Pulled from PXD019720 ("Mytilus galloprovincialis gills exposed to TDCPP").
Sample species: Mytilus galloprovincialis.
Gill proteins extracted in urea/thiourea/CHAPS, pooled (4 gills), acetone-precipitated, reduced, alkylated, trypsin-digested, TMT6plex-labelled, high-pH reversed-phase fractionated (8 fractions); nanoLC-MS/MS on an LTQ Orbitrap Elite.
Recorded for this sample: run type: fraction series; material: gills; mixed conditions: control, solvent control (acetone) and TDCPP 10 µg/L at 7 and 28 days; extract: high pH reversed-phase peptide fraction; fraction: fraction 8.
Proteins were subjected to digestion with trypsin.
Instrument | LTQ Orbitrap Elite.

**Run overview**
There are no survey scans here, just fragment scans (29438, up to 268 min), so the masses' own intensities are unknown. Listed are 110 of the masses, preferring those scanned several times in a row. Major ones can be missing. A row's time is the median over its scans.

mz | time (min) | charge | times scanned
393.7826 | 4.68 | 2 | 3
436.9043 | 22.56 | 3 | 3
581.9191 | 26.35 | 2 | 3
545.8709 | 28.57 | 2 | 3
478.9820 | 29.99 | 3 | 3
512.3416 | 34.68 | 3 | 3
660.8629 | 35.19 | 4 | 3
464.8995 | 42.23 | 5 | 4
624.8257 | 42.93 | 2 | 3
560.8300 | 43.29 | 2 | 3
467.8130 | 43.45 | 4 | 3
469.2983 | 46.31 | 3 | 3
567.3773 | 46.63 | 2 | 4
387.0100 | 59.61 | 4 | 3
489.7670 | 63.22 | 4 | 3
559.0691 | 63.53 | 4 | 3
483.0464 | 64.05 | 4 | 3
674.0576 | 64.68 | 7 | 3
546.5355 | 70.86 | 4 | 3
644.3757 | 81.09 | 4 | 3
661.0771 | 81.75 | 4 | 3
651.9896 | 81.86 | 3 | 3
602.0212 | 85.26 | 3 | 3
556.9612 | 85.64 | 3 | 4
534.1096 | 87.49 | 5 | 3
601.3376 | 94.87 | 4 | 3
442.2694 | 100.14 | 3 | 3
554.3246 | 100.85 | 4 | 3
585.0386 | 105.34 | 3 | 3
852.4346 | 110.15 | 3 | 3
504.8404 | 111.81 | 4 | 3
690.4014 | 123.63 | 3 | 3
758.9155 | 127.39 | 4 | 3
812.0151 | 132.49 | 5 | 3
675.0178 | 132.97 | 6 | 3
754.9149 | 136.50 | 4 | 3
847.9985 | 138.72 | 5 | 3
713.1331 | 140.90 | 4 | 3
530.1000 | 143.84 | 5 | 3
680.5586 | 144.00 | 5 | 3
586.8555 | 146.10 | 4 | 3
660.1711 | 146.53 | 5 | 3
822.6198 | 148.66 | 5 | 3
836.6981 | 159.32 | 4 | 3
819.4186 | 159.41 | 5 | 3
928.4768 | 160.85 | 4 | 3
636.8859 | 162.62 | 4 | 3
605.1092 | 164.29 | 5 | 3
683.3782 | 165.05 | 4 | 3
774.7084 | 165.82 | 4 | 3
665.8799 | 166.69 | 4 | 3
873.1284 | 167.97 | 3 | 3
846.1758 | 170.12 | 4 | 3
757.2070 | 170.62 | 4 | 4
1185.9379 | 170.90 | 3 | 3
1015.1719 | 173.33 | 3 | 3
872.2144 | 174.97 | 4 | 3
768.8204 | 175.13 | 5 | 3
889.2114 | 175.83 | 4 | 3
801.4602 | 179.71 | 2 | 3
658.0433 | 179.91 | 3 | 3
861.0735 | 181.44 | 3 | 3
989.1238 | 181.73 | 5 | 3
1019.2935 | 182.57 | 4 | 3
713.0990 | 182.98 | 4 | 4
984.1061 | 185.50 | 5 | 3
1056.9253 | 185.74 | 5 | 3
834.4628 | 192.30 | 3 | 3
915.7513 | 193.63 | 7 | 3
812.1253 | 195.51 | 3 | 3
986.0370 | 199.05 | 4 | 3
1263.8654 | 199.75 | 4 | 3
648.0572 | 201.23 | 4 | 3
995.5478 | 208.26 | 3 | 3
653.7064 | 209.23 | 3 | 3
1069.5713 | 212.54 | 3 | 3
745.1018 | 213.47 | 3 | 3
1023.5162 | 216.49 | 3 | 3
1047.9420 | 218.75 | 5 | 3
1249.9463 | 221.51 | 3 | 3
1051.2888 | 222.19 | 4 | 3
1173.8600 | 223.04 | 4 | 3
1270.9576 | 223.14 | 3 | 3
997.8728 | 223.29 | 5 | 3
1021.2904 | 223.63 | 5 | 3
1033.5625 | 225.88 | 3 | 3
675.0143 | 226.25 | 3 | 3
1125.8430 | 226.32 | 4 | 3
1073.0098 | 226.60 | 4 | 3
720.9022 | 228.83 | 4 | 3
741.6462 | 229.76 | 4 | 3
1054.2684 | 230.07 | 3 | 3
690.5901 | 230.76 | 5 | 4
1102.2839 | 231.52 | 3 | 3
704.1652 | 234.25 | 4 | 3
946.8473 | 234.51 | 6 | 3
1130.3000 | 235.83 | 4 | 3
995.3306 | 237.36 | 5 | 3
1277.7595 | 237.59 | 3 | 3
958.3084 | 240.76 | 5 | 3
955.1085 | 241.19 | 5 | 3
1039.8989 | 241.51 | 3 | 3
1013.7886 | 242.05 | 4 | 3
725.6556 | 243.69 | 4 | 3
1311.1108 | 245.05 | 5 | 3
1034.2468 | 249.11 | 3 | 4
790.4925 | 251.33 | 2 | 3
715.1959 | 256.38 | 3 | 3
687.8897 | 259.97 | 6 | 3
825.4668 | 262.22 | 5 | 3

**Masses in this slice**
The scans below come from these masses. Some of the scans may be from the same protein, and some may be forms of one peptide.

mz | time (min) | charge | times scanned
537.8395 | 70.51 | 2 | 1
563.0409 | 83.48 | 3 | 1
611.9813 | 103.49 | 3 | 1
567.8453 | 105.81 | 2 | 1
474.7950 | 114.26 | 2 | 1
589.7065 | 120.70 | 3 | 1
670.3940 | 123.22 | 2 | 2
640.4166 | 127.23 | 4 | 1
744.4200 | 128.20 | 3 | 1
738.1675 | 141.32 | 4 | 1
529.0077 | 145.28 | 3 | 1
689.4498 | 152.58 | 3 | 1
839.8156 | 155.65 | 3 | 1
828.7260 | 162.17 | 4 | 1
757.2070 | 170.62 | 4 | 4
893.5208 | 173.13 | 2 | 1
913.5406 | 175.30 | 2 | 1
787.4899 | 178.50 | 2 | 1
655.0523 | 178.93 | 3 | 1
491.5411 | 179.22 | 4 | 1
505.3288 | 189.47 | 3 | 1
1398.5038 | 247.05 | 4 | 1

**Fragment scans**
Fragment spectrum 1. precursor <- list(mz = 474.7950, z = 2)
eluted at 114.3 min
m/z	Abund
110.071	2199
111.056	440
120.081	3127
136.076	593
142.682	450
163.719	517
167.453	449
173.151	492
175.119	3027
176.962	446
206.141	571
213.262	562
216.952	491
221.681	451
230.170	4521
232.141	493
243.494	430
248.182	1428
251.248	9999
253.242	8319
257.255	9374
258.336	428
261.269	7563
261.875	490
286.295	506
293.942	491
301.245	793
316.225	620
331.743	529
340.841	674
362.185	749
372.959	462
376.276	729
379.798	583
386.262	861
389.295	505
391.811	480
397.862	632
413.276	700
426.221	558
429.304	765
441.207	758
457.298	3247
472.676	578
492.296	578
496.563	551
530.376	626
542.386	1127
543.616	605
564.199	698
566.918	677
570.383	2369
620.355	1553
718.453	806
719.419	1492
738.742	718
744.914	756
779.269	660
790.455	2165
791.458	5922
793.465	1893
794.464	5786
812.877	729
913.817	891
Potential peptides:
  (+229.16)-VGALFGR [moderate]
Source protein: Poly [ADP-ribose] polymerase (MGAL_10B083871, A0A8B6CDI4), if the peptide is right
Peak labels:
* 120.08 = imm F
* 175.12 = y1
* 230.17 = whole tag
* 232.14 = y2
* 301.25 = a1
* 362.19 = y3-17
* 386.26 = b2
* 429.30 = a3
* 457.30 = b3
* 492.30 = y4
* 542.39 = a4
* 570.38 = b4
* 620.36 = y6

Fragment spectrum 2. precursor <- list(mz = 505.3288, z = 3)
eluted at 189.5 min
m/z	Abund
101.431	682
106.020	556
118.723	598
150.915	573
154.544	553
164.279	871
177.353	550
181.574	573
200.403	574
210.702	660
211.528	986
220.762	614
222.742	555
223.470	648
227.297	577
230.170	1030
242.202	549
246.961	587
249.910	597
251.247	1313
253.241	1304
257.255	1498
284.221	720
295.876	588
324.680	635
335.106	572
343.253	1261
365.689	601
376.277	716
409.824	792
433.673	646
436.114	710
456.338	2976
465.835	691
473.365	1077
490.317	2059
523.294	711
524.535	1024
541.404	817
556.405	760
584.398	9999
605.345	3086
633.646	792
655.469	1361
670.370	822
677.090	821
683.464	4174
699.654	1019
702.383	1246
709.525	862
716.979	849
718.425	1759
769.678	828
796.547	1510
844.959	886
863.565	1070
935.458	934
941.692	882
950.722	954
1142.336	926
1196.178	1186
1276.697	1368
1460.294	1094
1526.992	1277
Potential peptides:
  (+229.16)-ILQVLLDNK(+229.16) [very strong]
Source protein: Poly [ADP-ribose] polymerase (MGAL_10B083871, A0A8B6CDI4)
Peak labels:
* 230.17 = whole tag
* 343.25 = b1
* 376.28 = y1
* 456.34 = b2
* 490.32 = y2
* 556.41 = a3
* 584.40 = b3
* 605.35 = y3
* 655.47 = a4
* 683.46 = b4
* 718.43 = y4
* 796.55 = b5

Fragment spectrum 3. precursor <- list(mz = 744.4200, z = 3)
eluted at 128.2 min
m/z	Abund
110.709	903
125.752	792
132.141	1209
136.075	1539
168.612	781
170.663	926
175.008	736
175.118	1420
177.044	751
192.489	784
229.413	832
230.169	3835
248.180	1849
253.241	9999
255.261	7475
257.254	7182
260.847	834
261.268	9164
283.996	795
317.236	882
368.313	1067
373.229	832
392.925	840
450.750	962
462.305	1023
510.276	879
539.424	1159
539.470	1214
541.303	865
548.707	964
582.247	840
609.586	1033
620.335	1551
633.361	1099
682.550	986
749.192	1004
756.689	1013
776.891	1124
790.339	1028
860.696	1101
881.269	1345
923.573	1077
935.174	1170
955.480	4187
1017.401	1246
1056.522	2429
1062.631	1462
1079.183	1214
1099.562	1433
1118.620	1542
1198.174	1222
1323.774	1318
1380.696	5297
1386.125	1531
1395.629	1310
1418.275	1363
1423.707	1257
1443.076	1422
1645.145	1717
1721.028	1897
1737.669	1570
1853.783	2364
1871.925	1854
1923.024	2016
Potential peptides:
  (+229.16)-TK(+229.16)YPNLTSTFASVTSR [strong]
Source protein: Sperm-tail PG-rich repeat-containing protein 2 (MGAL_10B022524, A0A8B6CR00)
Peak labels:
* 136.08 = imm Y
* 175.12 = y1
* 230.17 = whole tag
* 620.34 = y6
* 955.48 = y9
* 1056.52 = y10
* 1062.63 = b5
* 1380.70 = y13

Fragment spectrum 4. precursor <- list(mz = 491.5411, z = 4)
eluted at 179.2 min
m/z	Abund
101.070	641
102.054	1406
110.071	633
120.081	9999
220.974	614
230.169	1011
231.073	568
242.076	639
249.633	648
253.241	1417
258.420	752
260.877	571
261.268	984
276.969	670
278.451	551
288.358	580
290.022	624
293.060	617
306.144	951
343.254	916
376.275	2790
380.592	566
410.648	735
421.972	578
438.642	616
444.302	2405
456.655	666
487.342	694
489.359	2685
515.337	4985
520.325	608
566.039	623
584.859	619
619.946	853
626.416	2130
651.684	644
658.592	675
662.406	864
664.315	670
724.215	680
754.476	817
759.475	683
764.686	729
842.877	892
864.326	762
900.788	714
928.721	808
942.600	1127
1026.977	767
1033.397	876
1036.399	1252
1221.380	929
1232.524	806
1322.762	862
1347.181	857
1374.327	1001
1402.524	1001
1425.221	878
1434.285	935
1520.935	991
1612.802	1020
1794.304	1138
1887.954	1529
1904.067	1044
Potential peptides:
  (+229.16)-ITAFESAFLQHIK(+229.16) [very strong]
Source protein: ATP synthase subunit alpha (MGAL_10B056553, A0A8B6CRC1)
Peak labels:
* 101.07 = imm Q
* 102.05 = imm E
* 110.07 = imm H
* 120.08 = imm F
* 230.17 = whole tag
* 306.14 = int(SAF)
* 343.25 = b1
* 376.28 = y1
* 444.30 = b2
* 487.34 = a3
* 489.36 = y2
* 515.34 = b3
* 626.42 = y3
* 662.41 = b4
* 754.48 = y4

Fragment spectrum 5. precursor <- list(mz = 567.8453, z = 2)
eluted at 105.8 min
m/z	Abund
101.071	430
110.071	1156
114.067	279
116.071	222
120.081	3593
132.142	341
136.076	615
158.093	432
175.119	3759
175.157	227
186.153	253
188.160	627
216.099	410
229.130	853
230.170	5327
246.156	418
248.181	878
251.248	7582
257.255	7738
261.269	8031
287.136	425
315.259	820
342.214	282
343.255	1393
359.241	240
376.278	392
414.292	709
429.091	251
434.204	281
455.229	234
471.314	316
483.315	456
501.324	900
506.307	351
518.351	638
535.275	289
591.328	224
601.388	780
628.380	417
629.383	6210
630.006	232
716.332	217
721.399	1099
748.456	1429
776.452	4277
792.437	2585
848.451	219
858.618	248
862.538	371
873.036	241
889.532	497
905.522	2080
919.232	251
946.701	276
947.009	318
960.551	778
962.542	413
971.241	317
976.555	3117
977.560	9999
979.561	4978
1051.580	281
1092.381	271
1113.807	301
Potential peptides:
  (+229.16)-LASQFIAR [very strong]
Source protein: Apoptosis inhibitor 5 (MGAL_10B004225, A0A8B6BZA9)
Peak labels:
* 101.07 = imm Q
* 120.08 = imm F
* 158.09 = y1-17
* 175.12 = y1
* 229.13 = y2-17
* 230.17 = whole tag
* 246.16 = y2
* 287.14 = int(ASQ)
* 315.26 = a1
* 342.21 = y3-17
* 343.26 = b1
* 359.24 = y3
* 414.29 = b2
* 434.20 = int(ASQF)
* 483.32 = b3-18
* 501.32 = b3
* 506.31 = y4
* 601.39 = a4
* 629.38 = b4
* 721.40 = y6
* 748.46 = a5
* 776.45 = b5
* 792.44 = y7
* 889.53 = b6

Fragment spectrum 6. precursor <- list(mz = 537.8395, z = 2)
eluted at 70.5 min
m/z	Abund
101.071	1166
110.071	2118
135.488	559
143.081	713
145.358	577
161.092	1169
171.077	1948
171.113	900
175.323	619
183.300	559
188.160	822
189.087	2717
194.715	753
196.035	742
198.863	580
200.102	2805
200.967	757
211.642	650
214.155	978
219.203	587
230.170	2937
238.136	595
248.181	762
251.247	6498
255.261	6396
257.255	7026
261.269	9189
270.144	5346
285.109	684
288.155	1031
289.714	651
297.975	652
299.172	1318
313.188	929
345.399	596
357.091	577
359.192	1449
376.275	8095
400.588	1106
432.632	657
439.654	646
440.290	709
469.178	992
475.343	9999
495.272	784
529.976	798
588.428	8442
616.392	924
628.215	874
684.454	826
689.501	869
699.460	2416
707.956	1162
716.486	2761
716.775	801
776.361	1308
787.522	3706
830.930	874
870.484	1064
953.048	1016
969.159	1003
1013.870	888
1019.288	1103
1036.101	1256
Potential peptides:
  STVAQIVK(+229.16) [very strong]
Source protein: ATP synthase subunit alpha (MGAL_10B056553, A0A8B6CRC1)
Peak labels:
* 101.07 = imm Q
* 161.09 = a2
* 171.08 = b2-18
* 189.09 = b2
* 230.17 = whole tag
* 270.14 = b3-18
* 288.16 = b3
* 299.17 = int(VAQ)
* 313.19 = int(AQI)
* 359.19 = b4
* 376.28 = y1
* 475.34 = y2
* 588.43 = y3
* 699.46 = y4-17
* 716.49 = y4
* 787.52 = y5

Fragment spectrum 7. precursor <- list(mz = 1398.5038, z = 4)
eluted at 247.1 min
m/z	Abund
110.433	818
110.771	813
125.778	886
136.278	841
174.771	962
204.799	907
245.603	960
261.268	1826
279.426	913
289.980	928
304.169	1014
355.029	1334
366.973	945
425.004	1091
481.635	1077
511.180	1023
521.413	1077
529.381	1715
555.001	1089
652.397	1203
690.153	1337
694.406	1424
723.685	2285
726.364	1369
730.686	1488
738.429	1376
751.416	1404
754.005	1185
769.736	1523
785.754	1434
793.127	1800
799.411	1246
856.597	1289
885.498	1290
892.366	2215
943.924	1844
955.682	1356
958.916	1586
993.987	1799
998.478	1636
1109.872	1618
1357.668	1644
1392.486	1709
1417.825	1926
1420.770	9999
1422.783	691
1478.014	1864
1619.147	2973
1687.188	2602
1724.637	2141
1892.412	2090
Potential peptides: no confident match

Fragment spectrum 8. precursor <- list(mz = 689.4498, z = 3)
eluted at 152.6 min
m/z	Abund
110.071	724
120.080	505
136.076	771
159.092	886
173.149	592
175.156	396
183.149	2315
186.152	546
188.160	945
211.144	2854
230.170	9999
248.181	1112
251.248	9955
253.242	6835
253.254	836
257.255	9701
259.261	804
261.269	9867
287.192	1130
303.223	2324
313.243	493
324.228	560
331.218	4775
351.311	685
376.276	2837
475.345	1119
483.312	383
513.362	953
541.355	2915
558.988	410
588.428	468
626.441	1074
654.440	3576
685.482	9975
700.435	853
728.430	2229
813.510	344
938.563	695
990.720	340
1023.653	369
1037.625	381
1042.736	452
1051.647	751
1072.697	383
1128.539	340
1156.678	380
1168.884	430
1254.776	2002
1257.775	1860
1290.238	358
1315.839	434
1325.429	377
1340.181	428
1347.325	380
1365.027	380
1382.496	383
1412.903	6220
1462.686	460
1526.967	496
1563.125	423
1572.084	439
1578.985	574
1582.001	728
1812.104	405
Potential peptides:
  (+229.16)-TPIIPSWK(+229.16)PLVK(+229.16) [very strong]
Source protein: Apoptosis inhibitor 5 (MGAL_10B004225, A0A8B6BZA9)
Peak labels:
* 159.09 = imm W
* 230.17 = whole tag
* 303.22 = a1
* 324.23 = int(PII)
* 331.22 = b1
* 376.28 = y1
* 475.35 = y2
* 513.36 = a3
* 541.36 = b3
* 588.43 = y3
* 626.44 = a4
* 654.44 = b4
* 685.48 = y4
* 728.43 = int(PSWK(+229.16))
* 938.56 = int(PSWK(+229.16)PL)
* 1042.74 = y5
* 1315.84 = y7
* 1412.90 = y8

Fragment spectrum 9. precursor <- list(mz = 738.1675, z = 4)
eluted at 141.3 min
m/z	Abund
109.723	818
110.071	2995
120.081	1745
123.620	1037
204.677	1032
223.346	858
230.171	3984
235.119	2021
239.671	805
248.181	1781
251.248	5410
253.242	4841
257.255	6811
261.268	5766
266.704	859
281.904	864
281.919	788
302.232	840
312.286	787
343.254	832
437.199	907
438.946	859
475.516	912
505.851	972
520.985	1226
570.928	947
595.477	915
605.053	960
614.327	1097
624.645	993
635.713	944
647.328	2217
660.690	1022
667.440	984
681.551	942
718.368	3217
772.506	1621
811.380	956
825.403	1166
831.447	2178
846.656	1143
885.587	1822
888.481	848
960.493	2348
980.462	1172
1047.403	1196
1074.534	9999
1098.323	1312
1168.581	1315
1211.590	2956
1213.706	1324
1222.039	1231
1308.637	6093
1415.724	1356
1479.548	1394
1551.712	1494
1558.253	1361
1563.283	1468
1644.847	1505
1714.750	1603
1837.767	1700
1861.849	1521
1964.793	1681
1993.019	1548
Potential peptides:
  (+229.16)-GQK(+229.16)IPIFSAAGLPHNEIAAQIC(+57.02)R [strong]
Source protein: Vacuolar proton pump subunit B (MGAL_10B038217, A0A8B6E240)
Peak labels:
* 110.07 = imm H
* 120.08 = imm F
* 230.17 = whole tag
* 647.33 = y5
* 718.37 = y6
* 772.51 = b3
* 831.45 = y7
* 885.59 = b4
* 888.48 = y22^3+
* 960.49 = y8
* 1074.53 = y9
* 1211.59 = y10
* 1308.64 = y11

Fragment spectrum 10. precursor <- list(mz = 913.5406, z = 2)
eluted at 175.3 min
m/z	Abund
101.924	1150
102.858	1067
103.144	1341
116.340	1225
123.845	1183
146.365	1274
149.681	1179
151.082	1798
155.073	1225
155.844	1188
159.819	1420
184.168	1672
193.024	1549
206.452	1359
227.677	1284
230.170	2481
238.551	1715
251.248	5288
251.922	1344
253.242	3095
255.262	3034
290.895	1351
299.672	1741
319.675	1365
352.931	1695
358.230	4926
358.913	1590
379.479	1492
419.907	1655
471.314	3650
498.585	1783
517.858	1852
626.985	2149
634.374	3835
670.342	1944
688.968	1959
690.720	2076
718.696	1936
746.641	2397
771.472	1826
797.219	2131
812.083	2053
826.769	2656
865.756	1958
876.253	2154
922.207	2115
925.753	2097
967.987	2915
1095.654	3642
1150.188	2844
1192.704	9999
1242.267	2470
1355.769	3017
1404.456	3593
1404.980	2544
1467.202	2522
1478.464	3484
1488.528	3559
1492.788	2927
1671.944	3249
Potential peptides:
  (+229.16)-QIYPPINVLPSLSR [strong]
Source protein: Vacuolar proton pump subunit B (MGAL_10B038217, A0A8B6E240)
Peak labels:
* 230.17 = whole tag
* 358.23 = b1
* 471.31 = b2
* 634.37 = b3
* 771.47 = y7
* 1095.65 = y10
* 1192.70 = y11
* 1355.77 = y12

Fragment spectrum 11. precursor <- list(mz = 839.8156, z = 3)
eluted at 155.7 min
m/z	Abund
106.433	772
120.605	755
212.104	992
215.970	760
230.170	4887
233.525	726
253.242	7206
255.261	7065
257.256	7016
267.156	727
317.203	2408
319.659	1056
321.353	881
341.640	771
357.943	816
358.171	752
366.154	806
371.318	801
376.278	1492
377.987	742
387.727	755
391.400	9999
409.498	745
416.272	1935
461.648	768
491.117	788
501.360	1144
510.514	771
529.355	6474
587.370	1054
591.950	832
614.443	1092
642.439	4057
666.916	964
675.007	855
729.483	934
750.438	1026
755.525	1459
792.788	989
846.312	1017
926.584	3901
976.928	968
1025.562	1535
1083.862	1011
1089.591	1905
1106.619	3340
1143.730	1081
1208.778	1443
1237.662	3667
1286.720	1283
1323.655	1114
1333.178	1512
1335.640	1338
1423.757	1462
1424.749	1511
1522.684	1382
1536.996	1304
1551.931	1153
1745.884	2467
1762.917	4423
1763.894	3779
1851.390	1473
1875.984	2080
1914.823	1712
Potential peptides:
  (+229.16)-SVLIIGGGPASVMC(+57.02)AETLRK(+229.16) [very strong]
Source protein: Rieske domain-containing protein (MGAL_10B086507, A0A8B6CDT6)
Peak labels:
* 212.10 = int(GGP)
* 230.17 = whole tag
* 317.20 = b1
* 376.28 = y1
* 416.27 = b2
* 501.36 = a3
* 529.36 = b3
* 614.44 = a4
* 642.44 = b4
* 729.48 = y4-17
* 755.53 = b5
* 926.58 = b8
* 1089.59 = y7-17
* 1106.62 = y7
* 1237.66 = y8
* 1423.76 = y10
* 1424.75 = y10 isotope
* 1745.88 = y15-17
* 1762.92 = y15

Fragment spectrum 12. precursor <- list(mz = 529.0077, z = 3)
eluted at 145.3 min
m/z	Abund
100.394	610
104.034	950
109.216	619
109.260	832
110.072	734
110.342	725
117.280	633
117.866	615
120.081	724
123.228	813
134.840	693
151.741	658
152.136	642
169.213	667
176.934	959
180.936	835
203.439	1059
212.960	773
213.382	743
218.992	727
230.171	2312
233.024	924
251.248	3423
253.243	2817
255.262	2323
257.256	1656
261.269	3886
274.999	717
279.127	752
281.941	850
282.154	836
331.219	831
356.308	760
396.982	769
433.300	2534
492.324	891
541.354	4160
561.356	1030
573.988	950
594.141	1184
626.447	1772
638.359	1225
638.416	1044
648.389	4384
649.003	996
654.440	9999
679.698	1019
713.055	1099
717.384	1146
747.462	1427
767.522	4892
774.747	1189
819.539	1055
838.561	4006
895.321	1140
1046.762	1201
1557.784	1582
Potential peptides:
  (+229.16)-TPLILAVSQGK(+229.16) [very strong]
Source protein: Poly [ADP-ribose] polymerase (MGAL_10B083871, A0A8B6CDI4)
Peak labels:
* 230.17 = whole tag
* 331.22 = b1
* 433.30 = y2
* 541.35 = b3
* 561.36 = y3
* 626.45 = a4
* 648.39 = y4
* 654.44 = b4
* 747.46 = y5
* 767.52 = b5
* 838.56 = b6

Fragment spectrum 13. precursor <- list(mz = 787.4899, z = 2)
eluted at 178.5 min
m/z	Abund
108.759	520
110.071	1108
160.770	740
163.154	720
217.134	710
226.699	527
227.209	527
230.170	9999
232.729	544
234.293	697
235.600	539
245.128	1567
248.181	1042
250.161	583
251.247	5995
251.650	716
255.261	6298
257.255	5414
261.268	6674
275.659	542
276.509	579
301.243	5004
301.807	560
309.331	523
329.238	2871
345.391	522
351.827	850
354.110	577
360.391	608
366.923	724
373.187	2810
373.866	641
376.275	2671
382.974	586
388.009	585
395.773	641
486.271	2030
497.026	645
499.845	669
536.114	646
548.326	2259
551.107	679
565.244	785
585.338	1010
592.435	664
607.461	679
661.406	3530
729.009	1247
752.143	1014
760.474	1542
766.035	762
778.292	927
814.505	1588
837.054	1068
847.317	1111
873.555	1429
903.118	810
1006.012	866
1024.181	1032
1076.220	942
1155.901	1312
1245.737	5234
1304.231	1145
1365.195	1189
Potential peptides:
  (+229.16)-VPFQLVLGDK(+229.16) [very strong]
Source protein: Rieske domain-containing protein (MGAL_10B086507, A0A8B6CDT6)
Peak labels:
* 230.17 = whole tag
* 301.24 = a1
* 329.24 = b1
* 373.19 = int(PFQ)
* 376.28 = y1
* 486.27 = int(PFQL)
* 548.33 = y3
* 585.34 = int(PFQLV)
* 661.41 = y4
* 760.47 = y5
* 814.51 = b5
* 873.56 = y6
* 1245.74 = y9

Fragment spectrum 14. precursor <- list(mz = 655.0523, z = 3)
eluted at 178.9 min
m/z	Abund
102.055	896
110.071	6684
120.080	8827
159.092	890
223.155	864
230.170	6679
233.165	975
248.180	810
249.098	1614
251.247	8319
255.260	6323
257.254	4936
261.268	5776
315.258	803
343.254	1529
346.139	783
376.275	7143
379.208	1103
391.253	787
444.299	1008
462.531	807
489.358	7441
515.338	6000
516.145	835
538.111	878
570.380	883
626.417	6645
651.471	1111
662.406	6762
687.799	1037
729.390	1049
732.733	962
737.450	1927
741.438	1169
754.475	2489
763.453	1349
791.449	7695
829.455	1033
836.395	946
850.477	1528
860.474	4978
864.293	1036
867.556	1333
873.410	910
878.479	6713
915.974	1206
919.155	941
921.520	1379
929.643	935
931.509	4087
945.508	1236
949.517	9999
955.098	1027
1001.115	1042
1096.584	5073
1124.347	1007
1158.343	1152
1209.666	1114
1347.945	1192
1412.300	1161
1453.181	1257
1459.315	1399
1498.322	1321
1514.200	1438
Same neutral mass as scan 4, in a different charge state and at about the same time. The peaks in common include scan 4's b1, b2, b3, b4, y1, y2, y3 and y4.
Potential peptides:
  (+229.16)-ITAFESAFLQHIK(+229.16) [very strong]
Source protein: ATP synthase subunit alpha (MGAL_10B056553, A0A8B6CRC1)
Peak labels:
* 102.06 = imm E
* 110.07 = imm H
* 120.08 = imm F
* 230.17 = whole tag
* 315.26 = a1
* 343.25 = b1
* 376.28 = y1
* 379.21 = int(LQH)
* 444.30 = b2
* 489.36 = y2
* 515.34 = b3
* 626.42 = y3
* 662.41 = b4
* 737.45 = y4-17
* 754.48 = y4
* 763.45 = a5
* 791.45 = b5
* 860.47 = b6-18
* 867.56 = y5
* 878.48 = b6
* 921.52 = a7
* 931.51 = b7-18
* 949.52 = b7
* 1096.58 = b8
* 1209.67 = b9

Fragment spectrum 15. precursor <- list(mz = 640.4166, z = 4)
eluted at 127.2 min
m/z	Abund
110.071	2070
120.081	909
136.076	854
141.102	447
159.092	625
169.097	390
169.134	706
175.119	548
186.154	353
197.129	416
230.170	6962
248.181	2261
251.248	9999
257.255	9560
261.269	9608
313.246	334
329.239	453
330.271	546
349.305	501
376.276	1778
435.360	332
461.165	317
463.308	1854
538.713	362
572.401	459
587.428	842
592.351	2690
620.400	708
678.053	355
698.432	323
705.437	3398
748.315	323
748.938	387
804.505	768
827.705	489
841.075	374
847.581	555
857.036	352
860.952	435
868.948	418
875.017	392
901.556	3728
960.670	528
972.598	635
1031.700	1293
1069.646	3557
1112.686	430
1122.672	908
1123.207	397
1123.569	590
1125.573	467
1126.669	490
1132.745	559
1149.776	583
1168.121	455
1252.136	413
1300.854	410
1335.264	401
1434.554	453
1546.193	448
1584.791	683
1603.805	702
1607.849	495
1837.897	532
Potential peptides:
  (+229.16)-K(+229.16)IFLATK(+229.16)PAPVLESK(+229.16) [very strong]
Source protein: AP-3 complex subunit beta (MGAL_10B084364, A0A8B6DV25)
Peak labels:
* 120.08 = imm F
* 230.17 = whole tag
* 376.28 = y1
* 463.31 = y2
* 587.43 = b1
* 592.35 = y3
* 705.44 = y4
* 804.51 = y5
* 847.58 = b3
* 901.56 = y6
* 960.67 = b4
* 972.60 = y7
* 1031.70 = b5
* 1069.65 = y8
* 1132.75 = b6

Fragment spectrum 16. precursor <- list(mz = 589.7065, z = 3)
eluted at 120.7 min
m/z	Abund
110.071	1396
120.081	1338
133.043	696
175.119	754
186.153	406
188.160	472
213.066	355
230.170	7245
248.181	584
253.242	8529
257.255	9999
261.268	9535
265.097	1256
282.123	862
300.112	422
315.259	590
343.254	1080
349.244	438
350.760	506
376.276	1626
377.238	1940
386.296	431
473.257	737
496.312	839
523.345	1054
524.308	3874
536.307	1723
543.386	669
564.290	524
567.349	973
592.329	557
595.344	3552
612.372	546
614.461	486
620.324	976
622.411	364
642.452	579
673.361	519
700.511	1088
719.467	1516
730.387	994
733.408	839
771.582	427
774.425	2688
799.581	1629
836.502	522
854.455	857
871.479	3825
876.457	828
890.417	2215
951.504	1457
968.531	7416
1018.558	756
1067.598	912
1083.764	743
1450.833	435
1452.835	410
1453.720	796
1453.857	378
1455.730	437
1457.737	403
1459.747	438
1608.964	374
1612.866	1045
Potential peptides:
  (+229.16)-LK(+229.16)VPPPINQFR [very strong]
Source protein: 60S ribosomal protein L7a (MGAL_10B087486, A0A8B6FKT0)
Peak labels:
* 120.08 = imm F
* 175.12 = y1
* 230.17 = whole tag
* 315.26 = a1
* 343.25 = b1
* 350.76 = b2^2+
* 564.29 = y4
* 700.51 = b2
* 771.58 = a3
* 774.43 = y6
* 799.58 = b3
* 854.46 = y7-17
* 871.48 = y7
* 951.50 = y8-17
* 968.53 = y8
* 1067.60 = y9
Probably mixed in: (+229.16)-ENFLC(+57.02)RPVFK(+229.16), 3+, precursor 590.00. Ions: y1 376.28, b2 473.26, y2 523.35, b3 620.32, y3 622.41, y4 719.47, b4 733.41

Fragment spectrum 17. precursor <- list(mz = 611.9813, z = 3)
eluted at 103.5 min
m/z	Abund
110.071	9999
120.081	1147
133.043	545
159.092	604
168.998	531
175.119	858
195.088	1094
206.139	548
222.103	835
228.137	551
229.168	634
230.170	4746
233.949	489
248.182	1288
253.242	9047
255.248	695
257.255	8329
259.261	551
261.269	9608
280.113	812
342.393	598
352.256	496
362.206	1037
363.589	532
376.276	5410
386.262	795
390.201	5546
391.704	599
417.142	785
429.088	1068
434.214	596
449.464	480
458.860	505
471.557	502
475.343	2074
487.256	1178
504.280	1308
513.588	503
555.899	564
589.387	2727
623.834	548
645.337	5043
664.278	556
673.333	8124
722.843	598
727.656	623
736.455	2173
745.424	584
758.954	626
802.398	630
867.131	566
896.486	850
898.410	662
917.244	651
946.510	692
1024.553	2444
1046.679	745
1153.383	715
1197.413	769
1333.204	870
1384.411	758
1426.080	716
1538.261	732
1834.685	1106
Potential peptides:
  (+229.16)-C(+57.02)PWHGAC(+57.02)FNVK(+229.16) [very strong]
Source protein: Rieske domain-containing protein (MGAL_10B086507, A0A8B6CDT6)
Peak labels:
* 110.07 = imm H
* 120.08 = imm F
* 133.04 = imm C(cam)
* 159.09 = imm W
* 195.09 = int(HG)
* 230.17 = whole tag
* 362.21 = a1
* 376.28 = y1
* 390.20 = b1
* 434.21 = b5^2+
* 475.34 = y2
* 487.26 = b2
* 589.39 = y3
* 645.34 = a3
* 673.33 = b3
* 736.46 = y4
* 896.49 = y5
* 1024.55 = y7

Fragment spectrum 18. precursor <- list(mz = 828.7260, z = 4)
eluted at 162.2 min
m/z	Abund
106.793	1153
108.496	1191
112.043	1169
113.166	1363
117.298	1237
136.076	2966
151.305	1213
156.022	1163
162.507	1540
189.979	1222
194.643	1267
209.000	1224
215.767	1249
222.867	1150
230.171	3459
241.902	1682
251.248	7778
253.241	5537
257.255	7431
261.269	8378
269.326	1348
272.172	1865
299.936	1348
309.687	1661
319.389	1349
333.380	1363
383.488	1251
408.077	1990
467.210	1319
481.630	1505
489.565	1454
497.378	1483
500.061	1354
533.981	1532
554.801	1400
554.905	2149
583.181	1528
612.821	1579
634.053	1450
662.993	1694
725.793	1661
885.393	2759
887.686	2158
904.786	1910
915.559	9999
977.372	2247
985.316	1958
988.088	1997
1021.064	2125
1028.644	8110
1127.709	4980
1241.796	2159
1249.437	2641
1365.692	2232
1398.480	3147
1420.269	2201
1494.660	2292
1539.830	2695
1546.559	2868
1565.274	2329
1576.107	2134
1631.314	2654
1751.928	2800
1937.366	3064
Potential peptides:
  (+229.16)-IVK(+229.16)FEDESSLNYTSLVIATGGK(+229.16)PR [weak]
Source protein: Rieske domain-containing protein (MGAL_10B086507, A0A8B6CDT6), if the peptide is right
Peak labels:
* 136.08 = imm Y
* 230.17 = whole tag
* 272.17 = y2
* 915.56 = y7
* 1028.64 = y8
* 1127.71 = y9

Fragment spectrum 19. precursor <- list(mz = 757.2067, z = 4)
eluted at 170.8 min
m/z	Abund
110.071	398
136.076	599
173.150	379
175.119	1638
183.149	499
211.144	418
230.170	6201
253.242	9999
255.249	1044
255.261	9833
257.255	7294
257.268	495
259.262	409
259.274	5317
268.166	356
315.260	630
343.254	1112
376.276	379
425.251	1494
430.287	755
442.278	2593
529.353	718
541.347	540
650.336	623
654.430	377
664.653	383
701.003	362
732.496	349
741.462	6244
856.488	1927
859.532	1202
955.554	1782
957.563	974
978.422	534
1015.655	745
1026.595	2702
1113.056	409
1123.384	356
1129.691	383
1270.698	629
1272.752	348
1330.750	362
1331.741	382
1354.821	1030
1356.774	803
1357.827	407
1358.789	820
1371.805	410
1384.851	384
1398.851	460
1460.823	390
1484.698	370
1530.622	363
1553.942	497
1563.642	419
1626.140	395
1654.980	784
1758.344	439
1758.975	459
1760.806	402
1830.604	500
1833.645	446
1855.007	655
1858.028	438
Potential peptides:
  (+229.16)-ISVK(+229.16)EPMQTGIK(+229.16)AVDSLVPIGR [very strong]
Source protein: ATP synthase subunit alpha (MGAL_10B056553, A0A8B6CRC1)
Peak labels:
* 175.12 = y1
* 230.17 = whole tag
* 268.17 = int(PIG)
* 315.26 = a1
* 343.25 = b1
* 425.25 = y4-17
* 430.29 = b2
* 442.28 = y4
* 529.35 = b3
* 541.35 = y5
* 654.43 = y6
* 741.46 = y7
* 856.49 = y8
* 955.55 = y9
* 957.56 = y16^2+
* 1015.66 = b5
* 1026.60 = y10
* 1371.81 = b8

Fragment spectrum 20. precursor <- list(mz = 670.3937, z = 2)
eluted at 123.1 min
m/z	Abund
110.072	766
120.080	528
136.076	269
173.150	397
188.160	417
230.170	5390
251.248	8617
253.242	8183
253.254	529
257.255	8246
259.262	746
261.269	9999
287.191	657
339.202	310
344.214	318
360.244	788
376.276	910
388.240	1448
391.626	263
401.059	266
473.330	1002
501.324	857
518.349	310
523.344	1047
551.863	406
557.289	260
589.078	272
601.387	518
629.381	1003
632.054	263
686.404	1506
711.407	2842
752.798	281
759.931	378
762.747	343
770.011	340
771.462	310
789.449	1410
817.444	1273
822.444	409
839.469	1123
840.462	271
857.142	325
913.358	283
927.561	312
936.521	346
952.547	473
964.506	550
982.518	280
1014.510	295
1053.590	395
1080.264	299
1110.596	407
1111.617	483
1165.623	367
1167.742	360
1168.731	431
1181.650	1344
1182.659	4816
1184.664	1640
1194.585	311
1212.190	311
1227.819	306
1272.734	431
Potential peptides:
  (+229.16)-GTLQGMFK(+229.16) [very strong]
Source protein: Apoptosis inhibitor 5 (MGAL_10B004225, A0A8B6BZA9)
Peak labels:
* 120.08 = imm F
* 230.17 = whole tag
* 287.19 = b1
* 360.24 = a2
* 376.28 = y1
* 388.24 = b2
* 473.33 = a3
* 501.32 = b3
* 523.34 = y2
* 601.39 = a4
* 629.38 = b4
* 686.40 = b5
* 711.41 = y4
* 789.45 = a6
* 817.44 = b6
* 822.44 = y5-17
* 839.47 = y5
* 936.52 = a7
* 952.55 = y6
* 964.51 = b7
* 1053.59 = y7

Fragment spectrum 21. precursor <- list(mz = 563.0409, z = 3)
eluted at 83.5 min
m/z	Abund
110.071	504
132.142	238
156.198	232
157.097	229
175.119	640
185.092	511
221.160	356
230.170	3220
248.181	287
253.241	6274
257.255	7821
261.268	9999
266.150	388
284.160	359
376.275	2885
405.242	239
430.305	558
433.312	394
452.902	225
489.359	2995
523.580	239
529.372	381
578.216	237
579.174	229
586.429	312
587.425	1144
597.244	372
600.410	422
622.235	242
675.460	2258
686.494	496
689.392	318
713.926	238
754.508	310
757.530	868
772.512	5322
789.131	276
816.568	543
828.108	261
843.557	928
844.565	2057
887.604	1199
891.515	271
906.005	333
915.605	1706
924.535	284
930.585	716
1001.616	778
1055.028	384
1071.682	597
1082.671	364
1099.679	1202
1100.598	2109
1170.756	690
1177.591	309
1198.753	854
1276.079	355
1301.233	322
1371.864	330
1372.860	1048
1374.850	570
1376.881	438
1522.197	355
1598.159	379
Potential peptides:
  (+229.16)-K(+229.16)VASAPSVIK(+229.16) [very strong]
Source protein: 60S ribosomal protein L7a (MGAL_10B087486, A0A8B6FKT0)
Peak labels:
* 230.17 = whole tag
* 266.15 = int(PSV-18)
* 284.16 = int(PSV)
* 376.28 = y1
* 489.36 = y2
* 587.43 = b1
* 675.46 = y4
* 686.49 = b2
* 754.51 = y5-18
* 757.53 = b3
* 772.51 = y5
* 816.57 = a4
* 843.56 = y6
* 844.57 = b4
* 887.60 = a5
* 915.61 = b5
* 930.59 = y7
* 1001.62 = y8
* 1082.67 = b7-17
* 1099.68 = b7
* 1170.76 = a8
* 1198.75 = b8

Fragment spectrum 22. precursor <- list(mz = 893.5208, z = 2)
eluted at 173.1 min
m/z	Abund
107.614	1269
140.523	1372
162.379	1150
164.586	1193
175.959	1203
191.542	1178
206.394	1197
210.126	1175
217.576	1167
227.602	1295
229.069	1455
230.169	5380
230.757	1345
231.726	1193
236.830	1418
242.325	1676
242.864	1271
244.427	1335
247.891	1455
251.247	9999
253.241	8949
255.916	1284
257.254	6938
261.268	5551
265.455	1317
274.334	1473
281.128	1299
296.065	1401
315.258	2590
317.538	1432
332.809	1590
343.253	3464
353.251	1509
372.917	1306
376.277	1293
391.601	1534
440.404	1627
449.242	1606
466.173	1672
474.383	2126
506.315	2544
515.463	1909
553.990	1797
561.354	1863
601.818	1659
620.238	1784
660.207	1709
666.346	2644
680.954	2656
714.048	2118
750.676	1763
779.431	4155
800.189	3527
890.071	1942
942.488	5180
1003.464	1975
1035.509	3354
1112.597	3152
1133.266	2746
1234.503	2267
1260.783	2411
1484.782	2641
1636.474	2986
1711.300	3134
Potential peptides:
  (+229.16)-LYC(+57.02)IYVAIGQK(+229.16) [very strong]
Source protein: ATP synthase subunit alpha (MGAL_10B056553, A0A8B6CRC1)
Peak labels:
* 230.17 = whole tag
* 315.26 = a1
* 343.25 = b1
* 376.28 = y1
* 506.32 = b2
* 561.35 = y3
* 666.35 = b3
* 779.43 = b4
* 942.49 = b5
* 1112.60 = b7

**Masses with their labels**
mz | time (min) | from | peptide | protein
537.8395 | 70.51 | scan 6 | STVAQIVK(+229.16) | ATP synthase subunit alpha (A0A8B6CRC1)
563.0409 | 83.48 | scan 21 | (+229.16)-K(+229.16)VASAPSVIK(+229.16) | 60S ribosomal protein L7a (A0A8B6FKT0)
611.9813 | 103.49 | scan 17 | (+229.16)-C(+57.02)PWHGAC(+57.02)FNVK(+229.16) | Rieske domain-containing protein (A0A8B6CDT6)
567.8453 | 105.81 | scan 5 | (+229.16)-LASQFIAR | Apoptosis inhibitor 5 (A0A8B6BZA9)
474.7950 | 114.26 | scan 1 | (+229.16)-VGALFGR (uncertain) | Poly [ADP-ribose] polymerase (A0A8B6CDI4), if the peptide is right
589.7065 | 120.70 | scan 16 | (+229.16)-LK(+229.16)VPPPINQFR | 60S ribosomal protein L7a (A0A8B6FKT0)
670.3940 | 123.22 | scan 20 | (+229.16)-GTLQGMFK(+229.16) | Apoptosis inhibitor 5 (A0A8B6BZA9)
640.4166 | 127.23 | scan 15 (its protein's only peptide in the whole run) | (+229.16)-K(+229.16)IFLATK(+229.16)PAPVLESK(+229.16) | AP-3 complex subunit beta (A0A8B6DV25) (rests on one peptide)
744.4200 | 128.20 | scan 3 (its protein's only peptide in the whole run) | (+229.16)-TK(+229.16)YPNLTSTFASVTSR | Sperm-tail PG-rich repeat-containing protein 2 (A0A8B6CR00) (rests on one peptide)
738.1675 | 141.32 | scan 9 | (+229.16)-GQK(+229.16)IPIFSAAGLPHNEIAAQIC(+57.02)R | Vacuolar proton pump subunit B (A0A8B6E240)
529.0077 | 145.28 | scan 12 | (+229.16)-TPLILAVSQGK(+229.16) | Poly [ADP-ribose] polymerase (A0A8B6CDI4)
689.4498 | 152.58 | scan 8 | (+229.16)-TPIIPSWK(+229.16)PLVK(+229.16) | Apoptosis inhibitor 5 (A0A8B6BZA9)
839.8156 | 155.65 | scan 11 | (+229.16)-SVLIIGGGPASVMC(+57.02)AETLRK(+229.16) | Rieske domain-containing protein (A0A8B6CDT6)
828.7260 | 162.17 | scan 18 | (+229.16)-IVK(+229.16)FEDESSLNYTSLVIATGGK(+229.16)PR (uncertain) | Rieske domain-containing protein (A0A8B6CDT6), if the peptide is right
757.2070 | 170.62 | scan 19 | (+229.16)-ISVK(+229.16)EPMQTGIK(+229.16)AVDSLVPIGR | ATP synthase subunit alpha (A0A8B6CRC1)
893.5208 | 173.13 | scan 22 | (+229.16)-LYC(+57.02)IYVAIGQK(+229.16) | ATP synthase subunit alpha (A0A8B6CRC1)
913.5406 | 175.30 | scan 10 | (+229.16)-QIYPPINVLPSLSR | Vacuolar proton pump subunit B (A0A8B6E240)
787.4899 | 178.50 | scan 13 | (+229.16)-VPFQLVLGDK(+229.16) | Rieske domain-containing protein (A0A8B6CDT6)
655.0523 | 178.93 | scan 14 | (+229.16)-ITAFESAFLQHIK(+229.16) | ATP synthase subunit alpha (A0A8B6CRC1)
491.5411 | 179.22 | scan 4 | (+229.16)-ITAFESAFLQHIK(+229.16) | ATP synthase subunit alpha (A0A8B6CRC1)
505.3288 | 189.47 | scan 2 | (+229.16)-ILQVLLDNK(+229.16) | Poly [ADP-ribose] polymerase (A0A8B6CDI4)
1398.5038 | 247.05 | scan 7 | not assigned | -

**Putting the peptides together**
- Scans 2 and 12: 2 peptides of Poly [ADP-ribose] polymerase (MGAL_10B083871, A0A8B6CDI4). These scans cover residues 537-545 and 694-704 of its 1012 residues. Scan 1 may belong here too.
- Scans 4, 6, 14, 19 and 22: 4 peptides of ATP synthase subunit alpha (MGAL_10B056553, A0A8B6CRC1). These scans cover residues 181-202, 240-250, 252-259 and 502-514 of its 551 residues.
- Scans 5, 8 and 20: 3 peptides of Apoptosis inhibitor 5 (MGAL_10B004225, A0A8B6BZA9). These scans cover residues 44-51, 133-140 and 442-453 of its 468 residues.
- Scans 9 and 10: 2 peptides of Vacuolar proton pump subunit B (MGAL_10B038217, A0A8B6E240). These scans cover residues 89-111 and 291-304 of its 428 residues.
- Scans 11, 13 and 17: 3 peptides of Rieske domain-containing protein (MGAL_10B086507, A0A8B6CDT6). These scans cover residues 456-466, 519-538 and 689-698 of its 939 residues. Scan 18 may belong here too.
- Scans 16 and 21: 2 peptides of 60S ribosomal protein L7a (MGAL_10B087486, A0A8B6FKT0). These scans cover residues 10-19 and 74-84 of its 250 residues.